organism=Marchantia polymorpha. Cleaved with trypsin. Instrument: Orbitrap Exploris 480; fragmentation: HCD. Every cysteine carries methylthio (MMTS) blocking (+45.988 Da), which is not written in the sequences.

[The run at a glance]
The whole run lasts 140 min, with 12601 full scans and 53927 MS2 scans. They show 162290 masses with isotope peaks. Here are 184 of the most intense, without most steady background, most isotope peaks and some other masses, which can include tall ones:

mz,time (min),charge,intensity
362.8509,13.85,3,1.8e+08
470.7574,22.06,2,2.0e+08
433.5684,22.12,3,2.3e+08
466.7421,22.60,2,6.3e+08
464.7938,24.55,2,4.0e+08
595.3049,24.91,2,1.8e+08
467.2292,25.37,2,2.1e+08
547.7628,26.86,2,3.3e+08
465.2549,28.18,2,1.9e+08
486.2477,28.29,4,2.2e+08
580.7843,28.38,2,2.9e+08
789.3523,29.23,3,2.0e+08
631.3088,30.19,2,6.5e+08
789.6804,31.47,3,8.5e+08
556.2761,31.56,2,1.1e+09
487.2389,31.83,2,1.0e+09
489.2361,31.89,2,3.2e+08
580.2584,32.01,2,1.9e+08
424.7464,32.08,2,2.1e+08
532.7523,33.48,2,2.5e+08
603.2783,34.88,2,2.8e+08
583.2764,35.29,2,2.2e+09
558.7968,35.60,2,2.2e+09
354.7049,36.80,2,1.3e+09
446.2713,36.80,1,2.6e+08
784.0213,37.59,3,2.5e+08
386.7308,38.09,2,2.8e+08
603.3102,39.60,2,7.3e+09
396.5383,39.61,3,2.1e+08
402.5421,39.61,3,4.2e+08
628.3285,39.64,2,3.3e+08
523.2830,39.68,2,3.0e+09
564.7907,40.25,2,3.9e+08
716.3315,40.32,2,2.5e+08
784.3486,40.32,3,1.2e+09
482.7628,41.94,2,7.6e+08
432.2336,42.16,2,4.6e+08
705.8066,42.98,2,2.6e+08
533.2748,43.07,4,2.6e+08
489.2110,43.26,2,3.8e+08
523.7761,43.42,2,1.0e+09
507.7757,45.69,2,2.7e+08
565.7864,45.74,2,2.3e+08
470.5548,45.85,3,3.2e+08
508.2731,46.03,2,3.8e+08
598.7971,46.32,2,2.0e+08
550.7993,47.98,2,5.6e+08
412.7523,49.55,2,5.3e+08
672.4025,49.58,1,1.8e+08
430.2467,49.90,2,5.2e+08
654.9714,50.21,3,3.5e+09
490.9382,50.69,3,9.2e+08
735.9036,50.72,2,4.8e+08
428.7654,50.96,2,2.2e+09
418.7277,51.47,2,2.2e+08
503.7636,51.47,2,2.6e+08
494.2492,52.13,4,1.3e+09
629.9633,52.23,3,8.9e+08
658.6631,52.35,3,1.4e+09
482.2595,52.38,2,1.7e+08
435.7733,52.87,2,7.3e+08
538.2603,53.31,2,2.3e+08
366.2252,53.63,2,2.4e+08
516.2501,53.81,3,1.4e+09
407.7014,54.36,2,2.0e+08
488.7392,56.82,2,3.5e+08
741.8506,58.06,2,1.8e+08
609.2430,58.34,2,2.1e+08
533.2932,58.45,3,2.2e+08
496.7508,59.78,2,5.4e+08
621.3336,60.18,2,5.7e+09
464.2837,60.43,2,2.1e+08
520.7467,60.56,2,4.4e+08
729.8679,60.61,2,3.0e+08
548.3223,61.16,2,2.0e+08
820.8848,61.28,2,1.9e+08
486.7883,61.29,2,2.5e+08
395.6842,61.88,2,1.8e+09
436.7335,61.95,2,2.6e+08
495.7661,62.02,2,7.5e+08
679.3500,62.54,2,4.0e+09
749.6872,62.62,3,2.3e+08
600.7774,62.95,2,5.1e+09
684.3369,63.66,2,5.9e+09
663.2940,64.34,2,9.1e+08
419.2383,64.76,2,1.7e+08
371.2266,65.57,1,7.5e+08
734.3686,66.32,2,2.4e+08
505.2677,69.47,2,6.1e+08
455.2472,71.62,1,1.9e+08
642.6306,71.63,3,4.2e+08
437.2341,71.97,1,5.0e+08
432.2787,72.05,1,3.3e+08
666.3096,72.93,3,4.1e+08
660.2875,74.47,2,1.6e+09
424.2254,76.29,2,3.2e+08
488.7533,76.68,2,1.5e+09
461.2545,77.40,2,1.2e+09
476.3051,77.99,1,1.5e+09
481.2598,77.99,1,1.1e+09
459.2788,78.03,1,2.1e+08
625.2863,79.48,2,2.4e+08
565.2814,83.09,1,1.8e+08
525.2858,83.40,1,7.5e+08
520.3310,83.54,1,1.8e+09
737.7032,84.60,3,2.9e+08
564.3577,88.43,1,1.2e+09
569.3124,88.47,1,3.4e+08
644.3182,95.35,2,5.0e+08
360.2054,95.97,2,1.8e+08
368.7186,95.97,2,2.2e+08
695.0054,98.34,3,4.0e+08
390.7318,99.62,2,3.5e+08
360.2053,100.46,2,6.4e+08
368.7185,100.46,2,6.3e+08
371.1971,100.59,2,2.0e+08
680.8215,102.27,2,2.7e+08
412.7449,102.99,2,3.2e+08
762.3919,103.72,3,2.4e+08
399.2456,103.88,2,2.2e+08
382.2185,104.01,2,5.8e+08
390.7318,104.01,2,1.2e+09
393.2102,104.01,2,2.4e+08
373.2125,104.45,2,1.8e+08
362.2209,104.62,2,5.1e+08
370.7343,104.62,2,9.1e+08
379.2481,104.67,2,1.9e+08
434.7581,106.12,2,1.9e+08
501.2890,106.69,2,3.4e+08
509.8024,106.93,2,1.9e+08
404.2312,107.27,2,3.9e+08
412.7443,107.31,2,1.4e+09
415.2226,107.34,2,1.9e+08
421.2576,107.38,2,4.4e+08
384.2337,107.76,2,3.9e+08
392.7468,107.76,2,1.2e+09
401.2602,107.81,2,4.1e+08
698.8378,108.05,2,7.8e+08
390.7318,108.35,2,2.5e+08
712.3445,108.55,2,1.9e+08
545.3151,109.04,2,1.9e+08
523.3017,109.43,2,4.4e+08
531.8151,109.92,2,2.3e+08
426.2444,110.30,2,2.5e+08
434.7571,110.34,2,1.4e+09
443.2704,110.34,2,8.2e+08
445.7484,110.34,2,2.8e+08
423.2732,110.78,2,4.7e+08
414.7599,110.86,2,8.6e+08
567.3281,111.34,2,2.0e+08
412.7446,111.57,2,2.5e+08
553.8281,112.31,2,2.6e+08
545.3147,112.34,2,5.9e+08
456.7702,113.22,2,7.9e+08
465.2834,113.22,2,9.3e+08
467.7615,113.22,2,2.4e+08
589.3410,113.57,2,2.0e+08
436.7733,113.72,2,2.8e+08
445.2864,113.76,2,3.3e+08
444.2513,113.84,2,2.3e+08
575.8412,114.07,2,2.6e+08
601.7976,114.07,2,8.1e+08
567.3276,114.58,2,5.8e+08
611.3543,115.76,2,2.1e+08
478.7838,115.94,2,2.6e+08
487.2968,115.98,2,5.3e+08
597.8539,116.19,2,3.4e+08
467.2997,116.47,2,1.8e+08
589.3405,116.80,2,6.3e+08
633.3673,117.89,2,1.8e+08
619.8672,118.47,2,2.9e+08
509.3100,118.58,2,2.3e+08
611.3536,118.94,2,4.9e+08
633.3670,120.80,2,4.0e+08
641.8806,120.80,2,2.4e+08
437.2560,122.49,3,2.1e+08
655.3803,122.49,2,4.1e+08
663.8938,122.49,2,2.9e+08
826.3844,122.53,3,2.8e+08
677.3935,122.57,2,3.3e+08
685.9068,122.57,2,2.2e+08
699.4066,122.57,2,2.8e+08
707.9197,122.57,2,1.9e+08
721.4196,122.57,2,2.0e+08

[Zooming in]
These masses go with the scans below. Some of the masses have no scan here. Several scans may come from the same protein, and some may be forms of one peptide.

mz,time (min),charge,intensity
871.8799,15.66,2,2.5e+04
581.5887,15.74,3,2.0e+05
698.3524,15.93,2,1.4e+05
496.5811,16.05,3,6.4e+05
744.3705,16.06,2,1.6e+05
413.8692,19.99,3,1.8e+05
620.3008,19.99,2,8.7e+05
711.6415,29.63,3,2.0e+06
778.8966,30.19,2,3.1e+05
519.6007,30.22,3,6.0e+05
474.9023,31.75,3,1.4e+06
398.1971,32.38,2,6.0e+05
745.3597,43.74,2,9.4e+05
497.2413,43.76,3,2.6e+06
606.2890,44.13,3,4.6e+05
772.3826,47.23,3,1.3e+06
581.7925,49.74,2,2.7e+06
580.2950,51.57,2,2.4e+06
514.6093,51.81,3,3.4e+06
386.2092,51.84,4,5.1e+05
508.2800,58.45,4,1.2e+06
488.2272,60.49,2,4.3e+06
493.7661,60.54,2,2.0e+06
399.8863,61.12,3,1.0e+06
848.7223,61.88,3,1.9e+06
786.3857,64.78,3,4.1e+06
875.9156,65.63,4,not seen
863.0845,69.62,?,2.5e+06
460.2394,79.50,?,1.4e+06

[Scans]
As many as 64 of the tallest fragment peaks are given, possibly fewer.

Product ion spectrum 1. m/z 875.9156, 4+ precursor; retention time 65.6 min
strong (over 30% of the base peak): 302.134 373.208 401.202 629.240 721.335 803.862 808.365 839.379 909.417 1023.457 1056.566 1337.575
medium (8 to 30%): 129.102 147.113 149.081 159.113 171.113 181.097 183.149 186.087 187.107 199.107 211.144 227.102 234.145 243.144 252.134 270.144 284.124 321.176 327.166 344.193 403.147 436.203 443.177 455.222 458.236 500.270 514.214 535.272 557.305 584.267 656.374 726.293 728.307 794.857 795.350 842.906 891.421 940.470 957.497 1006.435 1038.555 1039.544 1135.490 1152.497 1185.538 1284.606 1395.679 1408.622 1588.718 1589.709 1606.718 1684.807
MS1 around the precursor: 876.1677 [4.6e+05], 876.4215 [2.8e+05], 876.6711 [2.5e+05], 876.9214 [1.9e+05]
Interpreted peaks: 1056.566 (b_10) | 629.240 (internal PESEAD) | 808.365 (y_8) | 302.134 (b_3) | 803.862 (y_16^2+) | 1023.457 (y_10) | 909.417 (y_9) | 721.335 (y_7) | 401.202 (b_4) | 373.208 (a_4) | 1337.575 (y_13) | 1152.497 (y_11) | 181.097 (internal PT-18) | 321.176 (y_3) | 436.203 (y_4) | 183.149 (internal PL-28) | 795.350 (y_16-17^2+) | 957.497 (b_9) | 199.107 (internal PT) | 455.222 (internal PTAGQ) | 500.270 (b_5) | 535.272 (y_5) | 252.134 (internal PTA-18) | 211.144 (internal PL) | 1684.807 (b_16) | 284.124 (b_3-18) | 584.267 (internal PTAGQE) | 187.107 (b_2) | 129.102 (y_1-18) | 794.857 (y_16-18^2+) | 1589.709 (y_16-18 isotope) | 1606.718 (y_16) | 227.102 (internal PE) | 171.113 (internal PT-28) | 1039.544 (b_10-17) | 1588.718 (y_16-18) | 234.145 (y_2) | 1006.435 (y_10-17) | 458.236 (internal SQNK) | 159.113 (a_2) | 842.906 (b_16^2+) | 186.087 (internal GQ) | 1038.555 (b_10-18) | 1408.622 (y_14) | 147.113 (y_1) | 514.214 (internal PESEA) | 443.177 (internal PESE) | 243.144 (internal NK) | 270.144 (internal PTA) | 327.166 (internal PTAG) | 403.147 (internal SEAD) | 940.470 (b_9-17)
Candidate: VSDVVSQNKVPESEADPLPTAGQENTSGEVDSSK - 99%

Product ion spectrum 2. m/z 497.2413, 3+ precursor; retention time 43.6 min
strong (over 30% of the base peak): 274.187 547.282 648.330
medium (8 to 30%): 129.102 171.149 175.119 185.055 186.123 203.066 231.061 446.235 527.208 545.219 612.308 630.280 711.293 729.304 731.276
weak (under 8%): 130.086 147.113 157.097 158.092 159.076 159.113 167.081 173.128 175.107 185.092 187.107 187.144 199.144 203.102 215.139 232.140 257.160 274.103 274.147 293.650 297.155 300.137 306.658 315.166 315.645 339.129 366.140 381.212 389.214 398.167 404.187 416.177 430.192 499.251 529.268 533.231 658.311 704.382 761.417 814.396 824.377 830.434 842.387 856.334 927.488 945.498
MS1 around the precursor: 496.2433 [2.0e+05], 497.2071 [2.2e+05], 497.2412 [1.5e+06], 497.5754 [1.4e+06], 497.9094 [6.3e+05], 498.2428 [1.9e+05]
Interpreted peaks: 274.187 (y_2) | 547.282 (y_5) | 648.330 (y_6) | 446.235 (y_4) | 545.219 (b_5) | 711.293 (b_7-18) | 729.304 (b_7) | 175.119 (y_1) | 186.123 (internal GK) | 231.061 (b_2) | 203.066 (a_2) | 527.208 (b_5-18) | 842.387 (b_8) | 945.498 (y_9) | 185.092 (internal PS) | 175.107 (internal TT-28) | 315.166 (internal GKE) | 761.417 (y_7) | 416.177 (b_4) | 157.097 (internal PS-28) | 398.167 (b_4-18) | 274.147 (y_5^2+) | 257.160 (y_2-17) | 824.377 (b_8-18) | 927.488 (y_9-18) | 159.076 (internal TG) | 215.139 (internal LT) | 389.214 (y_3) | 274.103 (internal TGD) | 203.102 (internal TT) | 297.155 (internal GKE-18) | 430.192 (internal DGKE) | 158.092 (y_1-17) | 381.212 (y_7^2+) | 830.434 (y_8-18) | 187.144 (internal LT-28) | 529.268 (y_5-18) | 814.396 (a_8) | 167.081 (internal PS-18)
Candidate: DDGKEPSLTTGDVR - 99%

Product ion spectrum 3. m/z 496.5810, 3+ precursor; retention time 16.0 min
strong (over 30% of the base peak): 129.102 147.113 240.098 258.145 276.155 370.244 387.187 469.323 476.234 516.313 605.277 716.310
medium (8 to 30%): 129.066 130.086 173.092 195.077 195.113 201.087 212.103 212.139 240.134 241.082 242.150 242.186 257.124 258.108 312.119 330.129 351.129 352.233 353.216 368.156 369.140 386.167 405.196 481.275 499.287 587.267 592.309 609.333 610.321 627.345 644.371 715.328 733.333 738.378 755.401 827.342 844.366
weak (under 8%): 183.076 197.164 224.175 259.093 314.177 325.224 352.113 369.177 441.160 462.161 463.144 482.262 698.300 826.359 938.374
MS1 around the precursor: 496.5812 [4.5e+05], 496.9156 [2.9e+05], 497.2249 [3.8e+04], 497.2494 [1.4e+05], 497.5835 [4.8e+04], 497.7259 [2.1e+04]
Interpreted peaks: 129.102 (y_1-18) | 476.234 (y_4) | 605.277 (y_5) | 276.155 (y_2) | 240.098 (internal QE-18) | 258.145 (y_2-18) | 147.113 (y_1) | 370.244 (b_3) | 716.310 (y_6-17) | 387.187 (y_3-18) | 499.287 (b_4) | 242.186 (b_2) | 258.108 (internal QE) | 733.333 (y_6) | 627.345 (b_5) | 241.082 (internal EE-18) | 587.267 (y_5-18) | 201.087 (internal EA) | 405.196 (y_3) | 353.216 (b_3-17) | 130.086 (y_1-17) | 844.366 (y_7-17) | 352.233 (b_3-18) | 481.275 (b_4-18) | 312.119 (internal EAE-18) | 715.328 (y_6-18) | 755.401 (b_6) | 610.321 (b_5-17) | 368.156 (internal QEQ-18) | 330.129 (internal EAE) | 386.167 (internal QEQ) | 609.333 (b_5-18) | 738.378 (b_6-17) | 242.150 (internal LQ) | 257.124 (internal QQ) | 173.092 (internal EA-28) | 224.175 (b_2-18) | 314.177 (b_5^2+) | 482.262 (b_4-17) | 259.093 (internal EE) | 183.076 (internal EA-18)
Candidate: KLQEQQQEAEEK - 99%

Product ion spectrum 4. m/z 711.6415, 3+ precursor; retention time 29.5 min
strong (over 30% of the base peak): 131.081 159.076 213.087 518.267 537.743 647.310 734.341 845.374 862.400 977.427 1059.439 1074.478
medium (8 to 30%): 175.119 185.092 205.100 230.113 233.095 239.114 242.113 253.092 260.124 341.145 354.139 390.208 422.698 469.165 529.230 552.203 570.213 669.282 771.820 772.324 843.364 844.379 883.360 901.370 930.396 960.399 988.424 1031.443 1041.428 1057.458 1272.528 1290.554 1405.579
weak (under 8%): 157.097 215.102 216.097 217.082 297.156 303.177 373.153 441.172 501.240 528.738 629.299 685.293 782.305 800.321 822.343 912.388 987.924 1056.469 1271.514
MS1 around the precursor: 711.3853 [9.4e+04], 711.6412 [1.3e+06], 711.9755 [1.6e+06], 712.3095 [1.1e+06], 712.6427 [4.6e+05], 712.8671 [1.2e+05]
Interpreted peaks: 734.341 (y_6) | 131.081 (a_2) | 1074.478 (y_9) | 862.400 (y_7) | 1059.439 (b_10) | 518.267 (y_4) | 159.076 (b_2) | 647.310 (y_5) | 213.087 (internal PD) | 977.427 (y_8) | 845.374 (y_7-17) | 537.743 (y_9^2+) | 390.208 (y_3) | 1041.428 (b_10-18) | 260.124 (b_3) | 175.119 (y_1) | 341.145 (internal PDQ) | 529.230 (y_9-17^2+) | 843.364 (b_8) | 242.113 (b_3-18) | 772.324 (y_13^2+ isotope) | 205.100 (internal TM-28) | 239.114 (internal TH) | 930.396 (b_9) | 1290.554 (y_11) | 469.165 (internal HDSE) | 185.092 (internal PD-28) | 1405.579 (y_12) | 253.092 (internal HD) | 354.139 (internal THD) | 233.095 (internal TM) | 771.820 (y_13^2+) | 960.399 (y_8-17) | 1031.443 (a_10) | 1272.528 (b_12 isotope) | 422.698 (y_7-18^2+) | 1057.458 (y_9-17) | 988.424 (y_17^2+ isotope) | 1271.514 (b_12) | 501.240 (y_4-17) | 528.738 (y_9-18^2+) | 303.177 (y_2) | 912.388 (b_9-18) | 373.153 (b_4-18) | 822.343 (y_14^2+) | 987.924 (y_17^2+) | 441.172 (internal THDS) | 1056.469 (y_9-18) | 216.097 (internal QS) | 217.082 (internal SE) | 629.299 (y_5-18)
Candidate: SATMVTHDSEPDQSEQSQR - 99%

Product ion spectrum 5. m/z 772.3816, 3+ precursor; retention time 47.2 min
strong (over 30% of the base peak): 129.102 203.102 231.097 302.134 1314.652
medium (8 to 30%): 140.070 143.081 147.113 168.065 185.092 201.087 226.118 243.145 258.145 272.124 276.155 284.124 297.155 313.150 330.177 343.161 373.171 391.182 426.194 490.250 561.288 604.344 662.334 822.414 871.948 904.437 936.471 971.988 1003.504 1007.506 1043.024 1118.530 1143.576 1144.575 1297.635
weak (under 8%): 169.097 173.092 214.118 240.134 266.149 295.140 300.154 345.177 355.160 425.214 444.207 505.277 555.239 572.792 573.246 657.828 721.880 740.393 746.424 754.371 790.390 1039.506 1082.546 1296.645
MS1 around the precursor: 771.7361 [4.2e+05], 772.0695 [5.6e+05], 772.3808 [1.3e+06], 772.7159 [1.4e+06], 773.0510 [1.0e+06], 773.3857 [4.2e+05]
Interpreted peaks: 231.097 (b_2) | 1314.652 (y_12) | 203.102 (a_2) | 302.134 (b_3) | 129.102 (y_1-18) | 276.155 (y_2) | 904.437 (y_8) | 373.171 (b_4) | 391.182 (y_3) | 662.334 (y_6) | 1043.024 (y_20^2+) | 971.988 (y_18^2+) | 258.145 (y_2-18) | 143.081 (internal AA) | 1118.530 (y_10) | 490.250 (y_4) | 561.288 (y_5) | 201.087 (internal EA) | 343.161 (internal EAAA) | 147.113 (y_1) | 871.948 (y_16^2+) | 822.414 (y_15^2+) | 243.145 (internal NK) | 1003.504 (y_9) | 272.124 (internal EAA) | 936.471 (y_17^2+) | 330.177 (internal SNK) | 1297.635 (y_12-17) | 284.124 (b_3-18) | 426.194 (b_5-18) | 1007.506 (y_19^2+) | 355.160 (b_4-18) | 790.390 (y_7) | 214.118 (internal VN) | 721.880 (y_13^2+) | 173.092 (internal TA) | 657.828 (y_12^2+) | 300.154 (internal AEV) | 555.239 (b_6-18) | 444.207 (b_5) | 754.371 (b_15-18^2+) | 573.246 (b_6) | 1296.645 (y_12-18) | 345.177 (a_4)
Candidate: TEAAAEVSNKPVDVNQTAVDEK - 99%

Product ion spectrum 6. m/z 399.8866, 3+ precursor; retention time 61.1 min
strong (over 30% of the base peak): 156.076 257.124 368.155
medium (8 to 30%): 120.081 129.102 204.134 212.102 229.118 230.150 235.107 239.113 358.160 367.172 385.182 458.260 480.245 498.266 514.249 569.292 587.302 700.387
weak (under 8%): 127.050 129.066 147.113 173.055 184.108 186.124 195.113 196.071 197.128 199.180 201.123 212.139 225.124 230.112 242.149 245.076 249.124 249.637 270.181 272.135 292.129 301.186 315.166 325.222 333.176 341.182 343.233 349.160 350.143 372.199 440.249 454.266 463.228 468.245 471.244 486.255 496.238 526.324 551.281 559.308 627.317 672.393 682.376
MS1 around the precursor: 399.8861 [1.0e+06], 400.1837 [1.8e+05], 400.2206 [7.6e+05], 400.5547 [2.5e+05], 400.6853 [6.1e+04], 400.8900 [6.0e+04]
Interpreted peaks: 156.076 (y_1) | 257.124 (y_2) | 368.155 (y_3-17) | 367.172 (y_3-18) | 587.302 (b_5) | 498.266 (y_4) | 239.113 (y_2-18) | 385.182 (y_3) | 358.160 (internal LDE) | 230.150 (b_2) | 700.387 (b_6) | 458.260 (b_4) | 229.118 (internal LD) | 212.102 (internal QT-18) | 569.292 (b_5-18) | 242.149 (internal IQ) | 325.222 (b_3-18) | 682.376 (b_6-18) | 471.244 (internal LDEL) | 230.112 (internal QT) | 486.255 (internal KLDE) | 672.393 (a_6) | 249.637 (y_4^2+) | 343.233 (b_3) | 440.249 (b_4-18) | 245.076 (internal DE) | 212.139 (b_2-18) | 559.308 (a_5) | 129.066 (y_2^2+) | 201.123 (internal LD-28)
Candidate: TKLDELIQTH - 99%

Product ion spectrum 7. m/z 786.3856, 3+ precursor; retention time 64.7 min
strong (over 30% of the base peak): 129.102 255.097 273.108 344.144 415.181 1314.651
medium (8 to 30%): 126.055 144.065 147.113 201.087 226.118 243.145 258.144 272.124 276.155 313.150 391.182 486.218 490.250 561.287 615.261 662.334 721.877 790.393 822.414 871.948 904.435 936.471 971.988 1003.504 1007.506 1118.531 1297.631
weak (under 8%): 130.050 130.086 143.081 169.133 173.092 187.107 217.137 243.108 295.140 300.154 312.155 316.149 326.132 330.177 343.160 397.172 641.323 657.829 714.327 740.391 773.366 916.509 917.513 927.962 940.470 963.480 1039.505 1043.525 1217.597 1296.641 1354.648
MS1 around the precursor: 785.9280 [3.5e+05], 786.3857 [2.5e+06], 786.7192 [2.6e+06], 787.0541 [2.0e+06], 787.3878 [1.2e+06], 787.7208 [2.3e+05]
Relative to scan 5, the neutral mass is about 42.01 Da heavier. Shared peaks include scan 5's y_12, y_12^2+, y_13^2+, y_15^2+, y_16^2+, y_17^2+, y_18^2+ and y_19^2+. Shifted by that mass: that scan's b_2 to 273.108, b_3 to 344.144, b_4 to 415.181, b_5 to 486.218, b_6 to 615.261.
Interpreted peaks: 344.144 (b_3) | 255.097 (b_2-18) | 1314.651 (y_12) | 415.181 (b_4) | 129.102 (y_1-18) | 273.108 (b_2) | 486.218 (b_5) | 276.155 (y_2) | 391.182 (y_3) | 904.435 (y_8) | 662.334 (y_6) | 971.988 (y_18^2+) | 615.261 (b_6) | 258.144 (y_2-18) | 1118.531 (y_10) | 201.087 (internal EA) | 561.287 (y_5) | 1003.504 (y_9) | 243.145 (internal NK) | 490.250 (y_4) | 822.414 (y_15^2+) | 871.948 (y_16^2+) | 272.124 (internal EAA) | 1297.631 (y_12-17) | 144.065 (b_1) | 147.113 (y_1) | 936.471 (y_17^2+) | 1007.506 (y_19^2+) | 721.877 (y_13^2+) | 790.393 (y_7) | 330.177 (internal SNK) | 143.081 (internal AA) | 173.092 (internal TA) | 316.149 (a_3) | 1354.648 (b_13) | 343.160 (internal EAAA) | 773.366 (y_7-17) | 1217.597 (y_11) | 1296.641 (y_12-18) | 927.962 (y_17-17^2+) | 657.829 (y_12^2+) | 397.172 (b_4-18) | 130.086 (y_1-17) | 326.132 (b_3-18) | 243.108 (internal NQ) | 714.327 (b_7) | 187.107 (internal VS) | 312.155 (internal PVD) | 963.480 (y_18-17^2+) | 300.154 (internal AEV)
Candidate: [Acetyl]-TEAAAEVSNKPVDVNQTAVDEK - 99%

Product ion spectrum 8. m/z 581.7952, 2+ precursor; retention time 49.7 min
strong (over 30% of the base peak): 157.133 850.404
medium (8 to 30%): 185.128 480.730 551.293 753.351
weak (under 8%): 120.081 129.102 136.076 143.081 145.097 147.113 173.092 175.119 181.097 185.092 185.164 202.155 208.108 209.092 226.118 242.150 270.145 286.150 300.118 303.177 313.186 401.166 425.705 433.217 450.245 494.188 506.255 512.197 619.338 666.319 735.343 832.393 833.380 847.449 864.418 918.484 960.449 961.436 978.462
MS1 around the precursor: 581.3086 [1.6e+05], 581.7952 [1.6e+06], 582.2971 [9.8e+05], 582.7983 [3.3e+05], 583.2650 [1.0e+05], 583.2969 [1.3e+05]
Interpreted peaks: 850.404 (y_7) | 157.133 (a_2) | 480.730 (y_8-18^2+) | 551.293 (y_4) | 185.128 (b_2) | 753.351 (y_6) | 961.436 (y_8-17) | 175.119 (y_1) | 425.705 (y_7^2+) | 978.462 (y_8) | 666.319 (y_5) | 833.380 (y_7-17) | 313.186 (b_3) | 450.245 (y_3) | 832.393 (y_7-18) | 242.150 (internal LQ) | 303.177 (y_2) | 286.150 (y_2-17) | 960.449 (y_8-18) | 735.343 (y_6-18) | 226.118 (internal QP) | 300.118 (internal PSD) | 185.092 (internal PS) | 120.081 (imm F) | 401.166 (internal PSDT) | 433.217 (y_3-17)
Candidate: ALQPSDTFQR - 99%

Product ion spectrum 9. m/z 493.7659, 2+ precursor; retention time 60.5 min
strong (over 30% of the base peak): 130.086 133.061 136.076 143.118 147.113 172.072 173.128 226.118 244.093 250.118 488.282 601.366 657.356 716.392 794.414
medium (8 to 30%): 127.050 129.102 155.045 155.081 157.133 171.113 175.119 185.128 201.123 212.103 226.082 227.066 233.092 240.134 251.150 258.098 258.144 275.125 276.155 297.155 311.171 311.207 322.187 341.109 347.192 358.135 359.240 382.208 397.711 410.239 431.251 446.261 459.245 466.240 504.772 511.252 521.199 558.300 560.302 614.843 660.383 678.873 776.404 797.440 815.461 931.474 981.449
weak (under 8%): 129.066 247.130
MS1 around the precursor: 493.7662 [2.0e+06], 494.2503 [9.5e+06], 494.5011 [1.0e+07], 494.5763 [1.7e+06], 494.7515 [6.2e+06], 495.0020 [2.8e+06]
Interpreted peaks: 716.392 (y_6) | 172.072 (b_2) | 601.366 (y_5) | 488.282 (y_4) | 155.045 (b_2-17) | 815.461 (y_7) | 359.240 (y_3) | 175.119 (y_1)
Candidate: GNVDIEALR - 99%
Probably mixed in: DQNYPGAIAIHHPNVAEK, 4+, precursor 494.25. Ions: 147.113 (y_1) | 244.093 (b_2) | 276.155 (y_2) | 347.192 (y_3) | 358.135 (b_3) | 446.261 (y_4) | 521.199 (b_4) | 560.302 (y_5) | 657.356 (y_6) | 794.414 (y_7) | 931.474 (y_8)

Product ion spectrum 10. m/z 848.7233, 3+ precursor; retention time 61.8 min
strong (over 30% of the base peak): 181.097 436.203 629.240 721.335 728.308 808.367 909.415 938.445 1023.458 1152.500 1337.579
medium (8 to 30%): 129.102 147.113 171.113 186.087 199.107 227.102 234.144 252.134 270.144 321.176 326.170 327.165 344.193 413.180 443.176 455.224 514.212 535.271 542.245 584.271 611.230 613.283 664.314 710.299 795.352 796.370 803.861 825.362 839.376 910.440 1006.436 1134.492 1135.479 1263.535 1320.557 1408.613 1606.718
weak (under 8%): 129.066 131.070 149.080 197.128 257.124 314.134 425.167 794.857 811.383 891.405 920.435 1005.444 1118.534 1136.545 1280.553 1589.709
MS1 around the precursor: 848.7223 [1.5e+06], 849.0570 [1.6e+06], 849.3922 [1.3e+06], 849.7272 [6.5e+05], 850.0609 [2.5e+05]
Compared with scan 1, this peptide measures about 956.49 Da lighter. Recurring here: scan 1's y_8, y_9, y_10, y_11, y_13, y_14, y_16 and y_16^2+. Moved by the same mass: scan 1's b_16 to 728.308 (b_7 here).
Interpreted peaks: 938.445 (b_9) | 728.308 (b_7) | 808.367 (y_8) | 629.240 (internal PESEAD) | 1023.458 (y_10) | 721.335 (y_7) | 181.097 (internal PT-18) | 1152.500 (y_11) | 436.203 (y_4) | 909.415 (y_9) | 1337.579 (y_13) | 535.271 (y_5) | 321.176 (y_3) | 803.861 (y_16^2+) | 252.134 (internal PTA-18) | 199.107 (internal PT) | 710.299 (b_7-18) | 171.113 (internal PT-28) | 514.212 (internal PESEA) | 455.224 (internal PTAGQ) | 795.352 (y_16-17^2+) | 613.283 (b_6) | 186.087 (internal GQ) | 1006.436 (y_10-17) | 234.144 (y_2) | 825.362 (b_8) | 1320.557 (y_13-17) | 227.102 (internal PE) | 1408.613 (y_14) | 1134.492 (y_11-18) | 443.176 (internal PESE) | 327.165 (internal PTAG) | 270.144 (internal PTA) | 1135.479 (y_11-17) | 542.245 (b_5) | 1606.718 (y_16) | 584.271 (internal PTAGQE) | 664.314 (y_6) | 326.170 (b_3) | 147.113 (y_1) | 1263.535 (y_12-17) | 129.102 (y_1-18) | 197.128 (b_2) | 257.124 (internal AGQ) | 794.857 (y_16-18^2+) | 129.066 (internal AG) | 1280.553 (y_12) | 314.134 (internal PES) | 891.405 (y_9-18) | 1005.444 (y_10-18) | 1118.534 (b_11-18) | 920.435 (b_9-18) | 1136.545 (b_11)
Candidate: VPESEADPLPTAGQENTSGEVDSSK - 98%

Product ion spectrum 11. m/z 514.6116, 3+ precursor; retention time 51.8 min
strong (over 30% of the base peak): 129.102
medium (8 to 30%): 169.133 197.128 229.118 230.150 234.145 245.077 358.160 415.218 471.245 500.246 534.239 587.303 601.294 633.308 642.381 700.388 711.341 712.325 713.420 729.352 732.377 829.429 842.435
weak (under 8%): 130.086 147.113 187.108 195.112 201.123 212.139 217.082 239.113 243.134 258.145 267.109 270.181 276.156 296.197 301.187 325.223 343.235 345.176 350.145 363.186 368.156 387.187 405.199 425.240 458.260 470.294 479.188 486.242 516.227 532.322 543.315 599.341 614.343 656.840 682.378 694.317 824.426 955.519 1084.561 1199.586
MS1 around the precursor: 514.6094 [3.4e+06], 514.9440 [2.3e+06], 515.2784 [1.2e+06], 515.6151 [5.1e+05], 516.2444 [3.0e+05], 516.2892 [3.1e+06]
Relative to scan 6, the neutral mass is about 344.17 Da heavier. Shared peaks include scan 6's b_2, b_3, b_4, b_5 and b_6. Moved by the same mass: scan 6's y_1 to 500.246 (y_4 here), y_2 to 601.294 (y_5 here), y_3 to 729.352 (y_6 here), y_4 to 842.435 (y_7 here).
Interpreted peaks: 129.102 (y_1-18) | 358.160 (internal LDE) | 729.352 (y_6) | 601.294 (y_5) | 842.435 (y_7) | 712.325 (y_6-17) | 700.388 (b_6) | 500.246 (y_4) | 230.150 (b_2) | 587.303 (b_5) | 471.245 (internal LDEL) | 711.341 (y_6-18) | 234.145 (y_2) | 147.113 (y_1) | 345.176 (y_3-18) | 130.086 (y_1-17) | 368.156 (internal THE) | 955.519 (y_8) | 343.235 (b_3) | 363.186 (y_3) | 212.139 (b_2-18) | 656.840 (y_11^2+) | 1084.561 (y_9) | 325.223 (b_3-18) | 1199.586 (y_10) | 682.378 (b_6-18) | 458.260 (b_4) | 350.145 (internal THE-18) | 824.426 (y_7-18)
Candidate: TKLDELIQTHESK - 99%

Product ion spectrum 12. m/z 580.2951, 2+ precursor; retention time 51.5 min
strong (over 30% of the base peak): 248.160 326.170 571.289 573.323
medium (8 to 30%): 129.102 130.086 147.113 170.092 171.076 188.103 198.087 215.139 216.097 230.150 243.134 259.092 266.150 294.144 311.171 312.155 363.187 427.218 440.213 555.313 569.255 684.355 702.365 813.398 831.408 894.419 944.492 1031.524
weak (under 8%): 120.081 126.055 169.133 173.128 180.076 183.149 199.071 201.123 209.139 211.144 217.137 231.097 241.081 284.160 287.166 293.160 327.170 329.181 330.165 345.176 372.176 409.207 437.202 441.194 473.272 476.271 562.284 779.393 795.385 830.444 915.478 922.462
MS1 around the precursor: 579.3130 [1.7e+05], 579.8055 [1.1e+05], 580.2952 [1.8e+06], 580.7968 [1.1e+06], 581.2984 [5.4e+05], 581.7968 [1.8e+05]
Interpreted peaks: 573.323 (y_5) | 248.160 (y_2) | 571.289 (parent-18^2+) | 326.170 (internal PLD) | 894.419 (b_8-18) | 831.408 (y_7) | 363.187 (y_3) | 569.255 (b_5-18) | 684.355 (y_6-18) | 198.087 (b_2-18) | 129.102 (y_1-18) | 702.365 (y_6) | 147.113 (y_1) | 243.134 (internal LE) | 944.492 (y_8) | 813.398 (y_7-18) | 216.097 (b_2) | 188.103 (a_2) | 440.213 (b_4-18) | 1031.524 (y_9) | 312.155 (b_3-17) | 130.086 (y_1-17) | 311.171 (b_3-18) | 259.092 (internal EE) | 555.313 (y_5-18) | 230.150 (y_2-18) | 215.139 (internal LE-28) | 427.218 (internal PLDT) | 199.071 (b_2-17) | 476.271 (y_4) | 173.128 (internal SL-28) | 183.149 (internal PL-28) | 329.181 (b_3) | 241.081 (internal EE-18) | 441.194 (b_4-17) | 779.393 (b_7-18) | 201.123 (internal SL) | 211.144 (internal PL) | 345.176 (y_3-18) | 372.176 (internal LEE) | 287.166 (y_5^2+) | 330.165 (internal SLE) | 231.097 (internal EE-28)
Candidate: QSLEEPLDTK - 99%

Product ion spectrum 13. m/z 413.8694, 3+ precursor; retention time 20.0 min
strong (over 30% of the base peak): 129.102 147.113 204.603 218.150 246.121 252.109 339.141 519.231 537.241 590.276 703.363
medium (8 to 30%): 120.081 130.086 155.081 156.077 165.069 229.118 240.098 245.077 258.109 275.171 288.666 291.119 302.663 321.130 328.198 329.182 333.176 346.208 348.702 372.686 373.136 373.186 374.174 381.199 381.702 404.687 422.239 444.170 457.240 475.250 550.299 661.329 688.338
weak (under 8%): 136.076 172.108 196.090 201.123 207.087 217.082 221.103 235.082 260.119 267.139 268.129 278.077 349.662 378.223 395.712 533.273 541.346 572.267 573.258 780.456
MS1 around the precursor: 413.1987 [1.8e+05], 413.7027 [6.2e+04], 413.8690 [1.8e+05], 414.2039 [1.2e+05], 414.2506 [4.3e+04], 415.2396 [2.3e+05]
Interpreted peaks: 590.276 (y_5) | 339.141 (b_3) | 252.109 (b_2) | 147.113 (y_1) | 129.102 (y_1-18) | 519.231 (b_5-18) | 703.363 (y_6) | 218.150 (y_2) | 537.241 (b_5) | 130.086 (y_1-17) | 475.250 (y_4) | 373.136 (internal DEQ) | 346.208 (y_3) | 245.077 (internal DE) | 457.240 (y_4-18) | 321.130 (b_3-18) | 329.182 (y_3-17) | 328.198 (y_3-18) | 258.109 (internal EQ) | 229.118 (internal LD) | 444.170 (internal DEQA) | 374.174 (b_7-18^2+) | 240.098 (internal EQ-18) | 260.119 (b_5-18^2+) | 572.267 (y_5-18) | 235.082 (b_2-17) | 201.123 (y_2-17) | 217.082 (internal DE-28)
Candidate: HNSPTLDEQAK - 99%

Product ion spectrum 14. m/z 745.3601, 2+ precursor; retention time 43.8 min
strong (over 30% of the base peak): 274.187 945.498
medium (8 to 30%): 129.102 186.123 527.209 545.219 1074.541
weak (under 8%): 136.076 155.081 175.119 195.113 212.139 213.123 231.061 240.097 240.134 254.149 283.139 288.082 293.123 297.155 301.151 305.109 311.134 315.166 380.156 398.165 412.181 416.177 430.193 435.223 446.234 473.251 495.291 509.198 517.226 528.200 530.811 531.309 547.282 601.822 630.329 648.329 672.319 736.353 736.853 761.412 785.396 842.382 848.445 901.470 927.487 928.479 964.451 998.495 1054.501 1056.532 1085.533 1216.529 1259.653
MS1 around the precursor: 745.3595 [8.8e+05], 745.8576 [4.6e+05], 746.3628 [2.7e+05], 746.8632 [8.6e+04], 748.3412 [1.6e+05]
The same neutral mass as scan 2, at another charge and at about the same time. Recurring here: scan 2's b_8, y_1, y_2, y_4, y_5, y_6, y_7 and y_9.
Interpreted peaks: 945.498 (y_9) | 274.187 (y_2) | 545.219 (b_5) | 1074.541 (y_10) | 186.123 (internal GK) | 527.209 (b_5-18) | 398.165 (b_4-18) | 648.329 (y_6) | 416.177 (b_4) | 1056.532 (y_10-18) | 848.445 (y_8) | 315.166 (internal GKE) | 761.412 (y_7) | 175.119 (y_1) | 517.226 (a_5) | 927.487 (y_9-18) | 231.061 (b_2) | 297.155 (internal GKE-18) | 430.193 (internal DGKE) | 547.282 (y_5) | 736.853 (parent-18^2+ isotope) | 1216.529 (b_12) | 446.234 (y_4) | 473.251 (y_9^2+) | 928.479 (y_9-17) | 736.353 (parent-18^2+) | 630.329 (y_12^2+) | 288.082 (b_3) | 301.151 (internal DGK) | 1259.653 (y_12) | 601.822 (y_11^2+) | 842.382 (b_8)
Candidate: DDGKEPSLTTGDVR - 99%

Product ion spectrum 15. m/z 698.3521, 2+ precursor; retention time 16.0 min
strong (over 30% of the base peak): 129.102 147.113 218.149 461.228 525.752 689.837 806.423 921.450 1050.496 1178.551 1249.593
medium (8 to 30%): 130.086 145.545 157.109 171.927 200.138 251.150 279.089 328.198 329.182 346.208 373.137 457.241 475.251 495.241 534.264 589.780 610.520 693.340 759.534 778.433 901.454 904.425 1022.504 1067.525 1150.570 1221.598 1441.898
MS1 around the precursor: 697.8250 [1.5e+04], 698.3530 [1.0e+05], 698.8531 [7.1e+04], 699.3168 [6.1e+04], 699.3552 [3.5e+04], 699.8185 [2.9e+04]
Compared with scan 13, the neutral mass is about 156.10 Da heavier. Shared peaks include that scan's y_1, y_2, y_3 and y_4. Shifted by that mass: that scan's b_3 to 495.241 (b_4 here), b_5 to 693.340 (b_6 here).
Interpreted peaks: 921.450 (b_8) | 1050.496 (b_9) | 461.228 (b_8^2+) | 218.149 (y_2) | 525.752 (b_9^2+) | 1178.551 (b_10) | 129.102 (y_1-18) | 689.837 (parent-17^2+) | 147.113 (y_1) | 1249.593 (b_11) | 806.423 (b_7) | 475.251 (y_4) | 1221.598 (a_11) | 328.198 (y_3-18) | 693.340 (b_6) | 329.182 (y_3-17) | 589.780 (b_10^2+) | 495.241 (b_4) | 904.425 (b_8-17) | 130.086 (y_1-17) | 1022.504 (a_9) | 778.433 (a_7) | 346.208 (y_3) | 457.241 (y_4-18) | 901.454 (y_8) | 200.138 (y_2-18) | 373.137 (internal DEQ)
Candidate: RHNSPTLDEQAK - 99%

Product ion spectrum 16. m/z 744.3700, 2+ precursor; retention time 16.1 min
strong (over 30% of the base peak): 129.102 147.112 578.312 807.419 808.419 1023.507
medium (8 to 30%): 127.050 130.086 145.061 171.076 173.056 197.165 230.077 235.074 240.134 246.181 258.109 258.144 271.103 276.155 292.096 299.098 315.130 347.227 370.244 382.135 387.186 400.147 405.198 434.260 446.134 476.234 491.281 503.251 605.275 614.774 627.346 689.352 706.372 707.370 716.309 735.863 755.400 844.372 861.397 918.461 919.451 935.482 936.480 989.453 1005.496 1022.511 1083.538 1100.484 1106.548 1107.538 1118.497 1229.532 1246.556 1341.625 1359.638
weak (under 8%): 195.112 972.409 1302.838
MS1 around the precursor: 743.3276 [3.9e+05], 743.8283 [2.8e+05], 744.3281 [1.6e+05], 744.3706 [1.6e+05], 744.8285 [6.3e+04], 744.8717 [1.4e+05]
The same neutral mass as scan 3, in a different charge state and at about the same time. The peaks in common include that scan's b_3, b_5, b_6, y_1, y_2, y_3, y_4 and y_5.
Interpreted peaks: 129.102 (y_1-18) | 147.112 (y_1) | 476.234 (y_4) | 258.144 (y_2-18) | 1118.497 (y_9) | 130.086 (y_1-17) | 276.155 (y_2) | 1359.638 (y_11) | 1246.556 (y_10) | 1229.532 (y_10-17) | 989.453 (y_8) | 755.400 (b_6) | 387.186 (y_3-18) | 370.244 (b_3) | 614.774 (y_10-18^2+) | 1341.625 (b_11) | 844.372 (y_7-17) | 1100.484 (y_9-18) | 1083.538 (b_9) | 716.309 (y_6-17) | 605.275 (y_5) | 627.346 (b_5) | 861.397 (y_7) | 405.198 (y_3) | 735.863 (parent-17^2+)
Candidate: KLQEQQQEAEEK - 99%

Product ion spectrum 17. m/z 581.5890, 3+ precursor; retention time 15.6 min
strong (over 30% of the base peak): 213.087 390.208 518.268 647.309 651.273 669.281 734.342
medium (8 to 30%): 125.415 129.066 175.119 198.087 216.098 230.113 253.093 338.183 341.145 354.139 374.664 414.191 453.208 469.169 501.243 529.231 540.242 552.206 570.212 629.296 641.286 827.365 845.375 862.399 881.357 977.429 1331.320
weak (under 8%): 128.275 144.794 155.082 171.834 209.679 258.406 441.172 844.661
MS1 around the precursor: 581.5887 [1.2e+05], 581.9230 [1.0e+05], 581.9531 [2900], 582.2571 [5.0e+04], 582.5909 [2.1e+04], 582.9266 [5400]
Relative to scan 4, this peptide measures about 390.16 Da lighter. The peaks in common include that scan's y_1, y_3, y_4, y_5, y_6, y_7 and y_8. Moved by the same mass: that scan's b_8 to 453.208 (b_4 here), b_9 to 540.242 (b_5 here), b_10 to 669.281 (b_6 here), b_12 to 881.357 (b_8 here).
Interpreted peaks: 734.342 (y_6) | 669.281 (b_6) | 390.208 (y_3) | 518.268 (y_4) | 647.309 (y_5) | 213.087 (internal PD) | 651.273 (b_6-18) | 845.375 (y_7-17) | 175.119 (y_1) | 469.169 (internal HDSE) | 540.242 (b_5) | 881.357 (b_8) | 341.145 (internal PDQ) | 862.399 (y_7) | 253.093 (internal HD) | 354.139 (internal THD) | 453.208 (b_4) | 198.087 (internal QS-18) | 338.183 (b_3) | 641.286 (a_6) | 501.243 (y_4-17) | 216.098 (internal QS) | 529.231 (y_9-17^2+) | 977.429 (y_8) | 374.664 (b_7-18^2+) | 629.296 (y_5-18) | 441.172 (internal THDS)
Candidate: VTHDSEPDQSEQSQR - 99%

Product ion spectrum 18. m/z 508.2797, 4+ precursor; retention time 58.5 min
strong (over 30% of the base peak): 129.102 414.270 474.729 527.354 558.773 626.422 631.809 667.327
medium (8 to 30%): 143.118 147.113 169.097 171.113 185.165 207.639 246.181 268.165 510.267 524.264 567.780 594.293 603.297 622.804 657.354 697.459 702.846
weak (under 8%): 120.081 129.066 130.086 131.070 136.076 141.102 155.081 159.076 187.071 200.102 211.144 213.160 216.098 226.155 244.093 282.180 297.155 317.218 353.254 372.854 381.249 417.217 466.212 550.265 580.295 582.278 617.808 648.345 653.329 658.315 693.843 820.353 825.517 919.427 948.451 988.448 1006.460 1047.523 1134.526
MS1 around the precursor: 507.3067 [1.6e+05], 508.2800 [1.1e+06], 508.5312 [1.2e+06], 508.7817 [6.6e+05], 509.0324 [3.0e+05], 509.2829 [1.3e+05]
Interpreted peaks: 414.270 (y_4) | 631.809 (b_13^2+) | 527.354 (y_5) | 474.729 (b_9^2+) | 667.327 (b_14^2+) | 129.102 (y_1-18) | 558.773 (b_11-18^2+) | 626.422 (y_6) | 567.780 (b_11^2+) | 169.097 (internal PA) | 524.264 (b_10^2+) | 697.459 (y_7) | 268.165 (internal PAV) | 246.181 (y_2) | 143.118 (internal AV-28) | 594.293 (b_12-18^2+) | 702.846 (b_15^2+) | 147.113 (y_1) | 603.297 (b_12^2+) | 171.113 (internal AV) | 185.165 (internal VL-28) | 622.804 (b_13-18^2+) | 207.639 (y_4^2+) | 317.218 (y_3) | 282.180 (internal LPA) | 159.076 (internal SA) | 213.160 (internal VL) | 129.066 (internal AG) | 381.249 (internal AVLP) | 948.451 (b_9) | 130.086 (y_1-17) | 141.102 (internal PA-28) | 648.345 (b_6) | 1047.523 (b_10) | 200.102 (internal AGA) | 466.212 (b_9-17^2+) | 417.217 (b_8^2+) | 216.098 (internal SAG) | 211.144 (internal LP) | 825.517 (y_9) | 155.081 (internal PG) | 244.093 (internal QD) | 226.155 (b_2) | 693.843 (b_15-18^2+)
Candidate: KPGDLHGQDVSAGAAVLPAVK - 99%

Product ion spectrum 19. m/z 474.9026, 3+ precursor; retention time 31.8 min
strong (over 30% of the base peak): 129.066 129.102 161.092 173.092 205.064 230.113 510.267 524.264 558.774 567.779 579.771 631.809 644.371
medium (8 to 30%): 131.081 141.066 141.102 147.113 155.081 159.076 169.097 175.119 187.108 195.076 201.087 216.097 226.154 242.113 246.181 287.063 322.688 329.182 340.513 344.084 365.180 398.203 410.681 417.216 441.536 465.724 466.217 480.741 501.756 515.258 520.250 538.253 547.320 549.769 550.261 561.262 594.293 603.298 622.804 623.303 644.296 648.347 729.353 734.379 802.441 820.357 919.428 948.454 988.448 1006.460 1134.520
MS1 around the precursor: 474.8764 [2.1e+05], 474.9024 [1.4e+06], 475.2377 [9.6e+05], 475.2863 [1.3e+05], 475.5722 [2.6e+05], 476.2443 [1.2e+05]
Against scan 18, this peptide measures about 607.40 Da lighter. The peaks in common include that scan's b_2, b_6, b_8^2+, b_9, b_10^2+, b_11^2+, b_12^2+ and b_13^2+.
Interpreted peaks: 558.774 (b_11-18^2+) | 567.779 (b_11^2+) | 161.092 (y_2) | 524.264 (b_10^2+) | 631.809 (b_13^2+) | 594.293 (b_12-18^2+) | 466.217 (b_9-17^2+) | 417.216 (b_8^2+) | 465.724 (b_9-18^2+) | 603.298 (b_12^2+) | 648.347 (b_6) | 948.454 (b_9) | 226.154 (b_2) | 623.303 (b_13-18^2+ isotope) | 622.804 (b_13-18^2+) | 216.097 (internal SAG) | 520.250 (internal PGDLH) | 398.203 (b_4) | 515.258 (b_10-18^2+)
Candidate: KPGDLHGQDVSAGAA - 99%

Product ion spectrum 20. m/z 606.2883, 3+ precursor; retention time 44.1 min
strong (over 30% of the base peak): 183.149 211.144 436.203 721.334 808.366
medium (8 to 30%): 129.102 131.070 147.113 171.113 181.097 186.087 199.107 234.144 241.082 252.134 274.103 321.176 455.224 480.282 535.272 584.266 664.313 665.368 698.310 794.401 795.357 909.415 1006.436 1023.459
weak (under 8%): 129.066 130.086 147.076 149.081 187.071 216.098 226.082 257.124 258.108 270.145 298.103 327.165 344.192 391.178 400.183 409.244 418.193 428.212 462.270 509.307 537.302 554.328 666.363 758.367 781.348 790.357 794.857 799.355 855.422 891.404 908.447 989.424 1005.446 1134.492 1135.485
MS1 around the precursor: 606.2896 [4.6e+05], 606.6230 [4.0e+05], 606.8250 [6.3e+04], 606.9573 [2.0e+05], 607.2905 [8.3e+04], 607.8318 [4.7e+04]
Relative to scan 10, this peptide measures about 727.30 Da lighter. The peaks in common include scan 10's y_3, y_4, y_5, y_6, y_7, y_8, y_9 and y_10. Moved by the same mass: scan 10's b_9 to 211.144 (b_2 here), b_11 to 409.244 (b_4 here).
Interpreted peaks: 183.149 (a_2) | 721.334 (y_7) | 808.366 (y_8) | 211.144 (b_2) | 436.203 (y_4) | 321.176 (y_3) | 535.272 (y_5) | 909.415 (y_9) | 171.113 (internal PT-28) | 252.134 (internal PTA-18) | 455.224 (internal PTAGQ) | 199.107 (internal PT) | 664.313 (y_6) | 186.087 (internal GQ) | 234.144 (y_2) | 480.282 (b_5) | 794.401 (b_8) | 1006.436 (y_10-17) | 181.097 (internal PT-18) | 584.266 (internal PTAGQE) | 1023.459 (y_10) | 129.102 (y_1-18) | 147.113 (y_1) | 795.357 (y_16-18^2+ isotope) | 274.103 (internal SGE) | 1005.446 (y_10-18) | 270.145 (internal PTA) | 257.124 (internal AGQ) | 129.066 (internal AG) | 327.165 (internal PTAG) | 537.302 (b_6) | 216.098 (internal NT) | 462.270 (b_5-18) | 1134.492 (y_11-18) | 794.857 (y_16-18^2+) | 409.244 (b_4) | 418.193 (y_4-18) | 130.086 (y_1-17) | 908.447 (b_9) | 187.071 (internal GE) | 258.108 (internal QE) | 790.357 (y_8-18) | 509.307 (a_6)
Candidate: PLPTAGQENTSGEVDSSK - 99%

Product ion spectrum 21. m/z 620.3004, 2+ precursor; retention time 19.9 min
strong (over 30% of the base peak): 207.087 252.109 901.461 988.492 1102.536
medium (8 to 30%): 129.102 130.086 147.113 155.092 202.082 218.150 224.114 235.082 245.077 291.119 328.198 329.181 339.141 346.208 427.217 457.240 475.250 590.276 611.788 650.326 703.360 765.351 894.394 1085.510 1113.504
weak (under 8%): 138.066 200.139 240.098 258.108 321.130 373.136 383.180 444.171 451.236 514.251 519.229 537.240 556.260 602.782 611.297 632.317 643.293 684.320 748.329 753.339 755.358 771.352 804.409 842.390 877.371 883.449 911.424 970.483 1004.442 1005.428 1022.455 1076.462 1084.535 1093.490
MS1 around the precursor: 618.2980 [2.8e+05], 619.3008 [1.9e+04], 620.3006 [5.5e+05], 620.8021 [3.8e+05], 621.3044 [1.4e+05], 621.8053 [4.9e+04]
Same neutral mass as scan 13, at another charge and at about the same time. Recurring here: scan 13's b_3, b_5, y_1, y_2, y_3, y_4, y_5 and y_6.
Interpreted peaks: 252.109 (b_2) | 988.492 (y_9) | 901.461 (y_8) | 1102.536 (y_10) | 218.150 (y_2) | 339.141 (b_3) | 475.250 (y_4) | 129.102 (y_1-18) | 611.788 (parent-17^2+) | 765.351 (b_7) | 147.113 (y_1) | 235.082 (b_2-17) | 894.394 (b_8) | 590.276 (y_5) | 427.217 (internal PTLD) | 130.086 (y_1-17) | 703.360 (y_6) | 346.208 (y_3) | 224.114 (a_2) | 329.181 (y_3-17) | 650.326 (b_6) | 328.198 (y_3-18) | 457.240 (y_4-18) | 1085.510 (y_10-17) | 245.077 (internal DE) | 202.082 (internal NS) | 1022.455 (b_9) | 748.329 (b_7-17) | 970.483 (y_9-18) | 684.320 (internal PTLDEQ) | 804.409 (y_7) | 556.260 (internal PTLDE) | 1093.490 (b_10) | 611.297 (parent-18^2+) | 537.240 (b_5) | 321.130 (b_3-18) | 240.098 (internal EQ-18) | 1084.535 (y_10-18) | 1076.462 (b_10-17) | 1005.428 (b_9-17) | 200.139 (y_2-18) | 519.229 (b_5-18) | 883.449 (y_8-18) | 444.171 (internal DEQA) | 373.136 (internal DEQ) | 383.180 (b_7^2+) | 877.371 (b_8-17) | 632.317 (b_6-18) | 1004.442 (b_9-18) | 451.236 (y_8^2+) | 258.108 (internal EQ)
Candidate: HNSPTLDEQAK - 99%

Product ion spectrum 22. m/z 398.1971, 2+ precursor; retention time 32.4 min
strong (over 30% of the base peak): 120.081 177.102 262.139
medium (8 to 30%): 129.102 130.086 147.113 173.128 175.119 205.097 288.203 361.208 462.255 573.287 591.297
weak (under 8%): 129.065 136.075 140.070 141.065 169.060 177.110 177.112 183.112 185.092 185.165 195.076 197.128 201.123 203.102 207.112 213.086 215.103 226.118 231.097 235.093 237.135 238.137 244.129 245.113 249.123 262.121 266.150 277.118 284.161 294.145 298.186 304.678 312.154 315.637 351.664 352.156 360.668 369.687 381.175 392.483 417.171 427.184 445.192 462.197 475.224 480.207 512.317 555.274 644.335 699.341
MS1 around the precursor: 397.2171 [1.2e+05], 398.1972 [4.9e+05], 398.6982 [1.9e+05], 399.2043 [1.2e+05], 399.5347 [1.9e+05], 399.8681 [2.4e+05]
Interpreted peaks: 177.102 (a_2) | 120.081 (imm F) | 262.139 (y_2) | 591.297 (y_5) | 147.113 (y_1) | 573.287 (y_5-18) | 129.102 (y_1-18) | 462.255 (y_4) | 205.097 (b_2) | 173.128 (internal TV-28) | 361.208 (y_3) | 130.086 (y_1-17) | 213.086 (internal ET-18) | 244.129 (y_2-18) | 231.097 (internal ET) | 249.123 (internal FE-28) | 201.123 (internal TV) | 245.113 (y_2-17) | 277.118 (internal FE) | 203.102 (internal ET-28) | 215.103 (internal VD) | 445.192 (internal ETVD) | 369.687 (y_6^2+) | 183.112 (internal TV-18)
Candidate: GFETVDK - 99%

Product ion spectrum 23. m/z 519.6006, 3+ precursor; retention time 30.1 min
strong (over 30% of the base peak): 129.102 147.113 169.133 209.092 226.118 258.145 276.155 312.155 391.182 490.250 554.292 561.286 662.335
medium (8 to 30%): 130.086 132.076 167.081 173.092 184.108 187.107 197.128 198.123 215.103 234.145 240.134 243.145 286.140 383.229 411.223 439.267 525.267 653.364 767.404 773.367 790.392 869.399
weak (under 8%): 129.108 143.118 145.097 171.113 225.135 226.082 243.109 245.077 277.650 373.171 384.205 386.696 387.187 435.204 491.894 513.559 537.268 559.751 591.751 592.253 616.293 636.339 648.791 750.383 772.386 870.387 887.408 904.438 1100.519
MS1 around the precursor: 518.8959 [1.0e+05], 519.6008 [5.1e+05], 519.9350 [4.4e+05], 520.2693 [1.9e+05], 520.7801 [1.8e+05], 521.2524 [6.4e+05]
Compared with scan 5, this peptide measures about 758.34 Da lighter. The peaks in common include scan 5's y_1, y_2, y_3, y_4, y_5, y_6, y_7 and y_8.
Interpreted peaks: 129.102 (y_1-18) | 276.155 (y_2) | 554.292 (b_5) | 561.286 (y_5) | 662.335 (y_6) | 258.145 (y_2-18) | 226.118 (b_2-17) | 312.155 (internal PVD) | 391.182 (y_3) | 169.133 (internal PV-28) | 490.250 (y_4) | 147.113 (y_1) | 243.145 (b_2) | 653.364 (b_6) | 773.367 (y_7-17) | 411.223 (internal PVDV) | 130.086 (y_1-17) | 187.107 (internal VD-28) | 767.404 (b_7) | 525.267 (b_10-18^2+) | 790.392 (y_7) | 173.092 (internal TA) | 215.103 (internal VD) | 286.140 (internal AVD) | 197.128 (internal PV) | 439.267 (b_4) | 373.171 (y_3-18) | 225.135 (b_2-18) | 537.268 (b_5-17) | 904.438 (y_8) | 243.109 (internal NQ) | 145.097 (internal TA-28) | 245.077 (internal DE) | 277.650 (b_5^2+) | 143.118 (internal AV-28) | 887.408 (y_8-17) | 636.339 (b_6-17) | 750.383 (b_7-17) | 386.696 (y_7-18^2+) | 387.187 (y_7-17^2+) | 1100.519 (y_10-18) | 171.113 (internal AV) | 384.205 (b_7^2+) | 772.386 (y_7-18)
Candidate: NKPVDVNQTAVDEK - 99%

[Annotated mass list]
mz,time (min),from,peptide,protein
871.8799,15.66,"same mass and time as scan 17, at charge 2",VTHDSEPDQSEQSQR,Uncharacterized protein (A0A176VCA7)
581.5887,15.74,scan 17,VTHDSEPDQSEQSQR,Uncharacterized protein (A0A176VCA7)
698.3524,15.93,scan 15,RHNSPTLDEQAK,Glycine cleavage system P protein (A0A176W5Y8)
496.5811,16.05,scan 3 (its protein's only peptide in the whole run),KLQEQQQEAEEK,ABC1 atypical kinase-like domain-containing protein (A0A176VH72) (rests on one peptide)
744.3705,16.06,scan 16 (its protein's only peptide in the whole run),KLQEQQQEAEEK,ABC1 atypical kinase-like domain-containing protein (A0A176VH72) (rests on one peptide)
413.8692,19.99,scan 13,HNSPTLDEQAK,Glycine cleavage system P protein (A0A176W5Y8)
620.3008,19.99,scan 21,HNSPTLDEQAK,Glycine cleavage system P protein (A0A176W5Y8)
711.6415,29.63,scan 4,SATMVTHDSEPDQSEQSQR,Uncharacterized protein (A0A176VCA7)
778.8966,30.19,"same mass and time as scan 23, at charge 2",NKPVDVNQTAVDEK,Uncharacterized protein (A0A176VCA7)
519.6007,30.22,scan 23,NKPVDVNQTAVDEK,Uncharacterized protein (A0A176VCA7)
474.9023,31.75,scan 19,KPGDLHGQDVSAGAA,a variant or close relative of Uncharacterized protein (A0A176VCA7)
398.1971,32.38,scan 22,GFETVDK,Glycine cleavage system P protein (A0A176W5Y8)
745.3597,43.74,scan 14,DDGKEPSLTTGDVR,Uncharacterized protein (A0A176VCA7)
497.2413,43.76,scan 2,DDGKEPSLTTGDVR,Uncharacterized protein (A0A176VCA7)
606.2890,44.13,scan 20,PLPTAGQENTSGEVDSSK,Uncharacterized protein (A0A176VCA7)
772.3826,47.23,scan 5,TEAAAEVSNKPVDVNQTAVDEK,Uncharacterized protein (A0A176VCA7)
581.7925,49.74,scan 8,ALQPSDTFQR,Glycine cleavage system P protein (A0A176W5Y8)
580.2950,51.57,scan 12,QSLEEPLDTK,Uncharacterized protein (A0A176VCA7)
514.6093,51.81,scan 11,TKLDELIQTHESK,Uncharacterized protein (A0A176VCA7)
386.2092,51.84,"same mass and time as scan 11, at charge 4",TKLDELIQTHESK,Uncharacterized protein (A0A176VCA7)
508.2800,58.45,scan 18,KPGDLHGQDVSAGAAVLPAVK,a variant or close relative of Uncharacterized protein (A0A176VCA7)
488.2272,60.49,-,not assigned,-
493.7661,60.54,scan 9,GNVDIEALR,Glycine cleavage system P protein (A0A176W5Y8)
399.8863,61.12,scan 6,TKLDELIQTH,Uncharacterized protein (A0A176VCA7)
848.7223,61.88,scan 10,VPESEADPLPTAGQENTSGEVDSSK,Uncharacterized protein (A0A176VCA7)
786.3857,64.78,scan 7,[Acetyl]-TEAAAEVSNKPVDVNQTAVDEK,Uncharacterized protein (A0A176VCA7)
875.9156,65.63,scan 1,VSDVVSQNKVPESEADPLPTAGQENTSGEVDSSK,Uncharacterized protein (A0A176VCA7)
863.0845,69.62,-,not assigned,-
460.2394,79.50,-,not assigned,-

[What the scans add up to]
- Scans 1, 2, 4, 5, 6, 7, 10, 11, 12, 14, 17, 18, 19, 20 and 23: 13 peptides of Uncharacterized protein (AXG93_163s1270, A0A176VCA7) or of its close relatives.
- Scans 8, 9, 13, 15, 21 and 22: 5 peptides of Glycine cleavage system P protein (AXG93_1062s1130, A0A176W5Y8). These scans cover residues 76-97, 103-109 and 700-708 of its 1043 residues.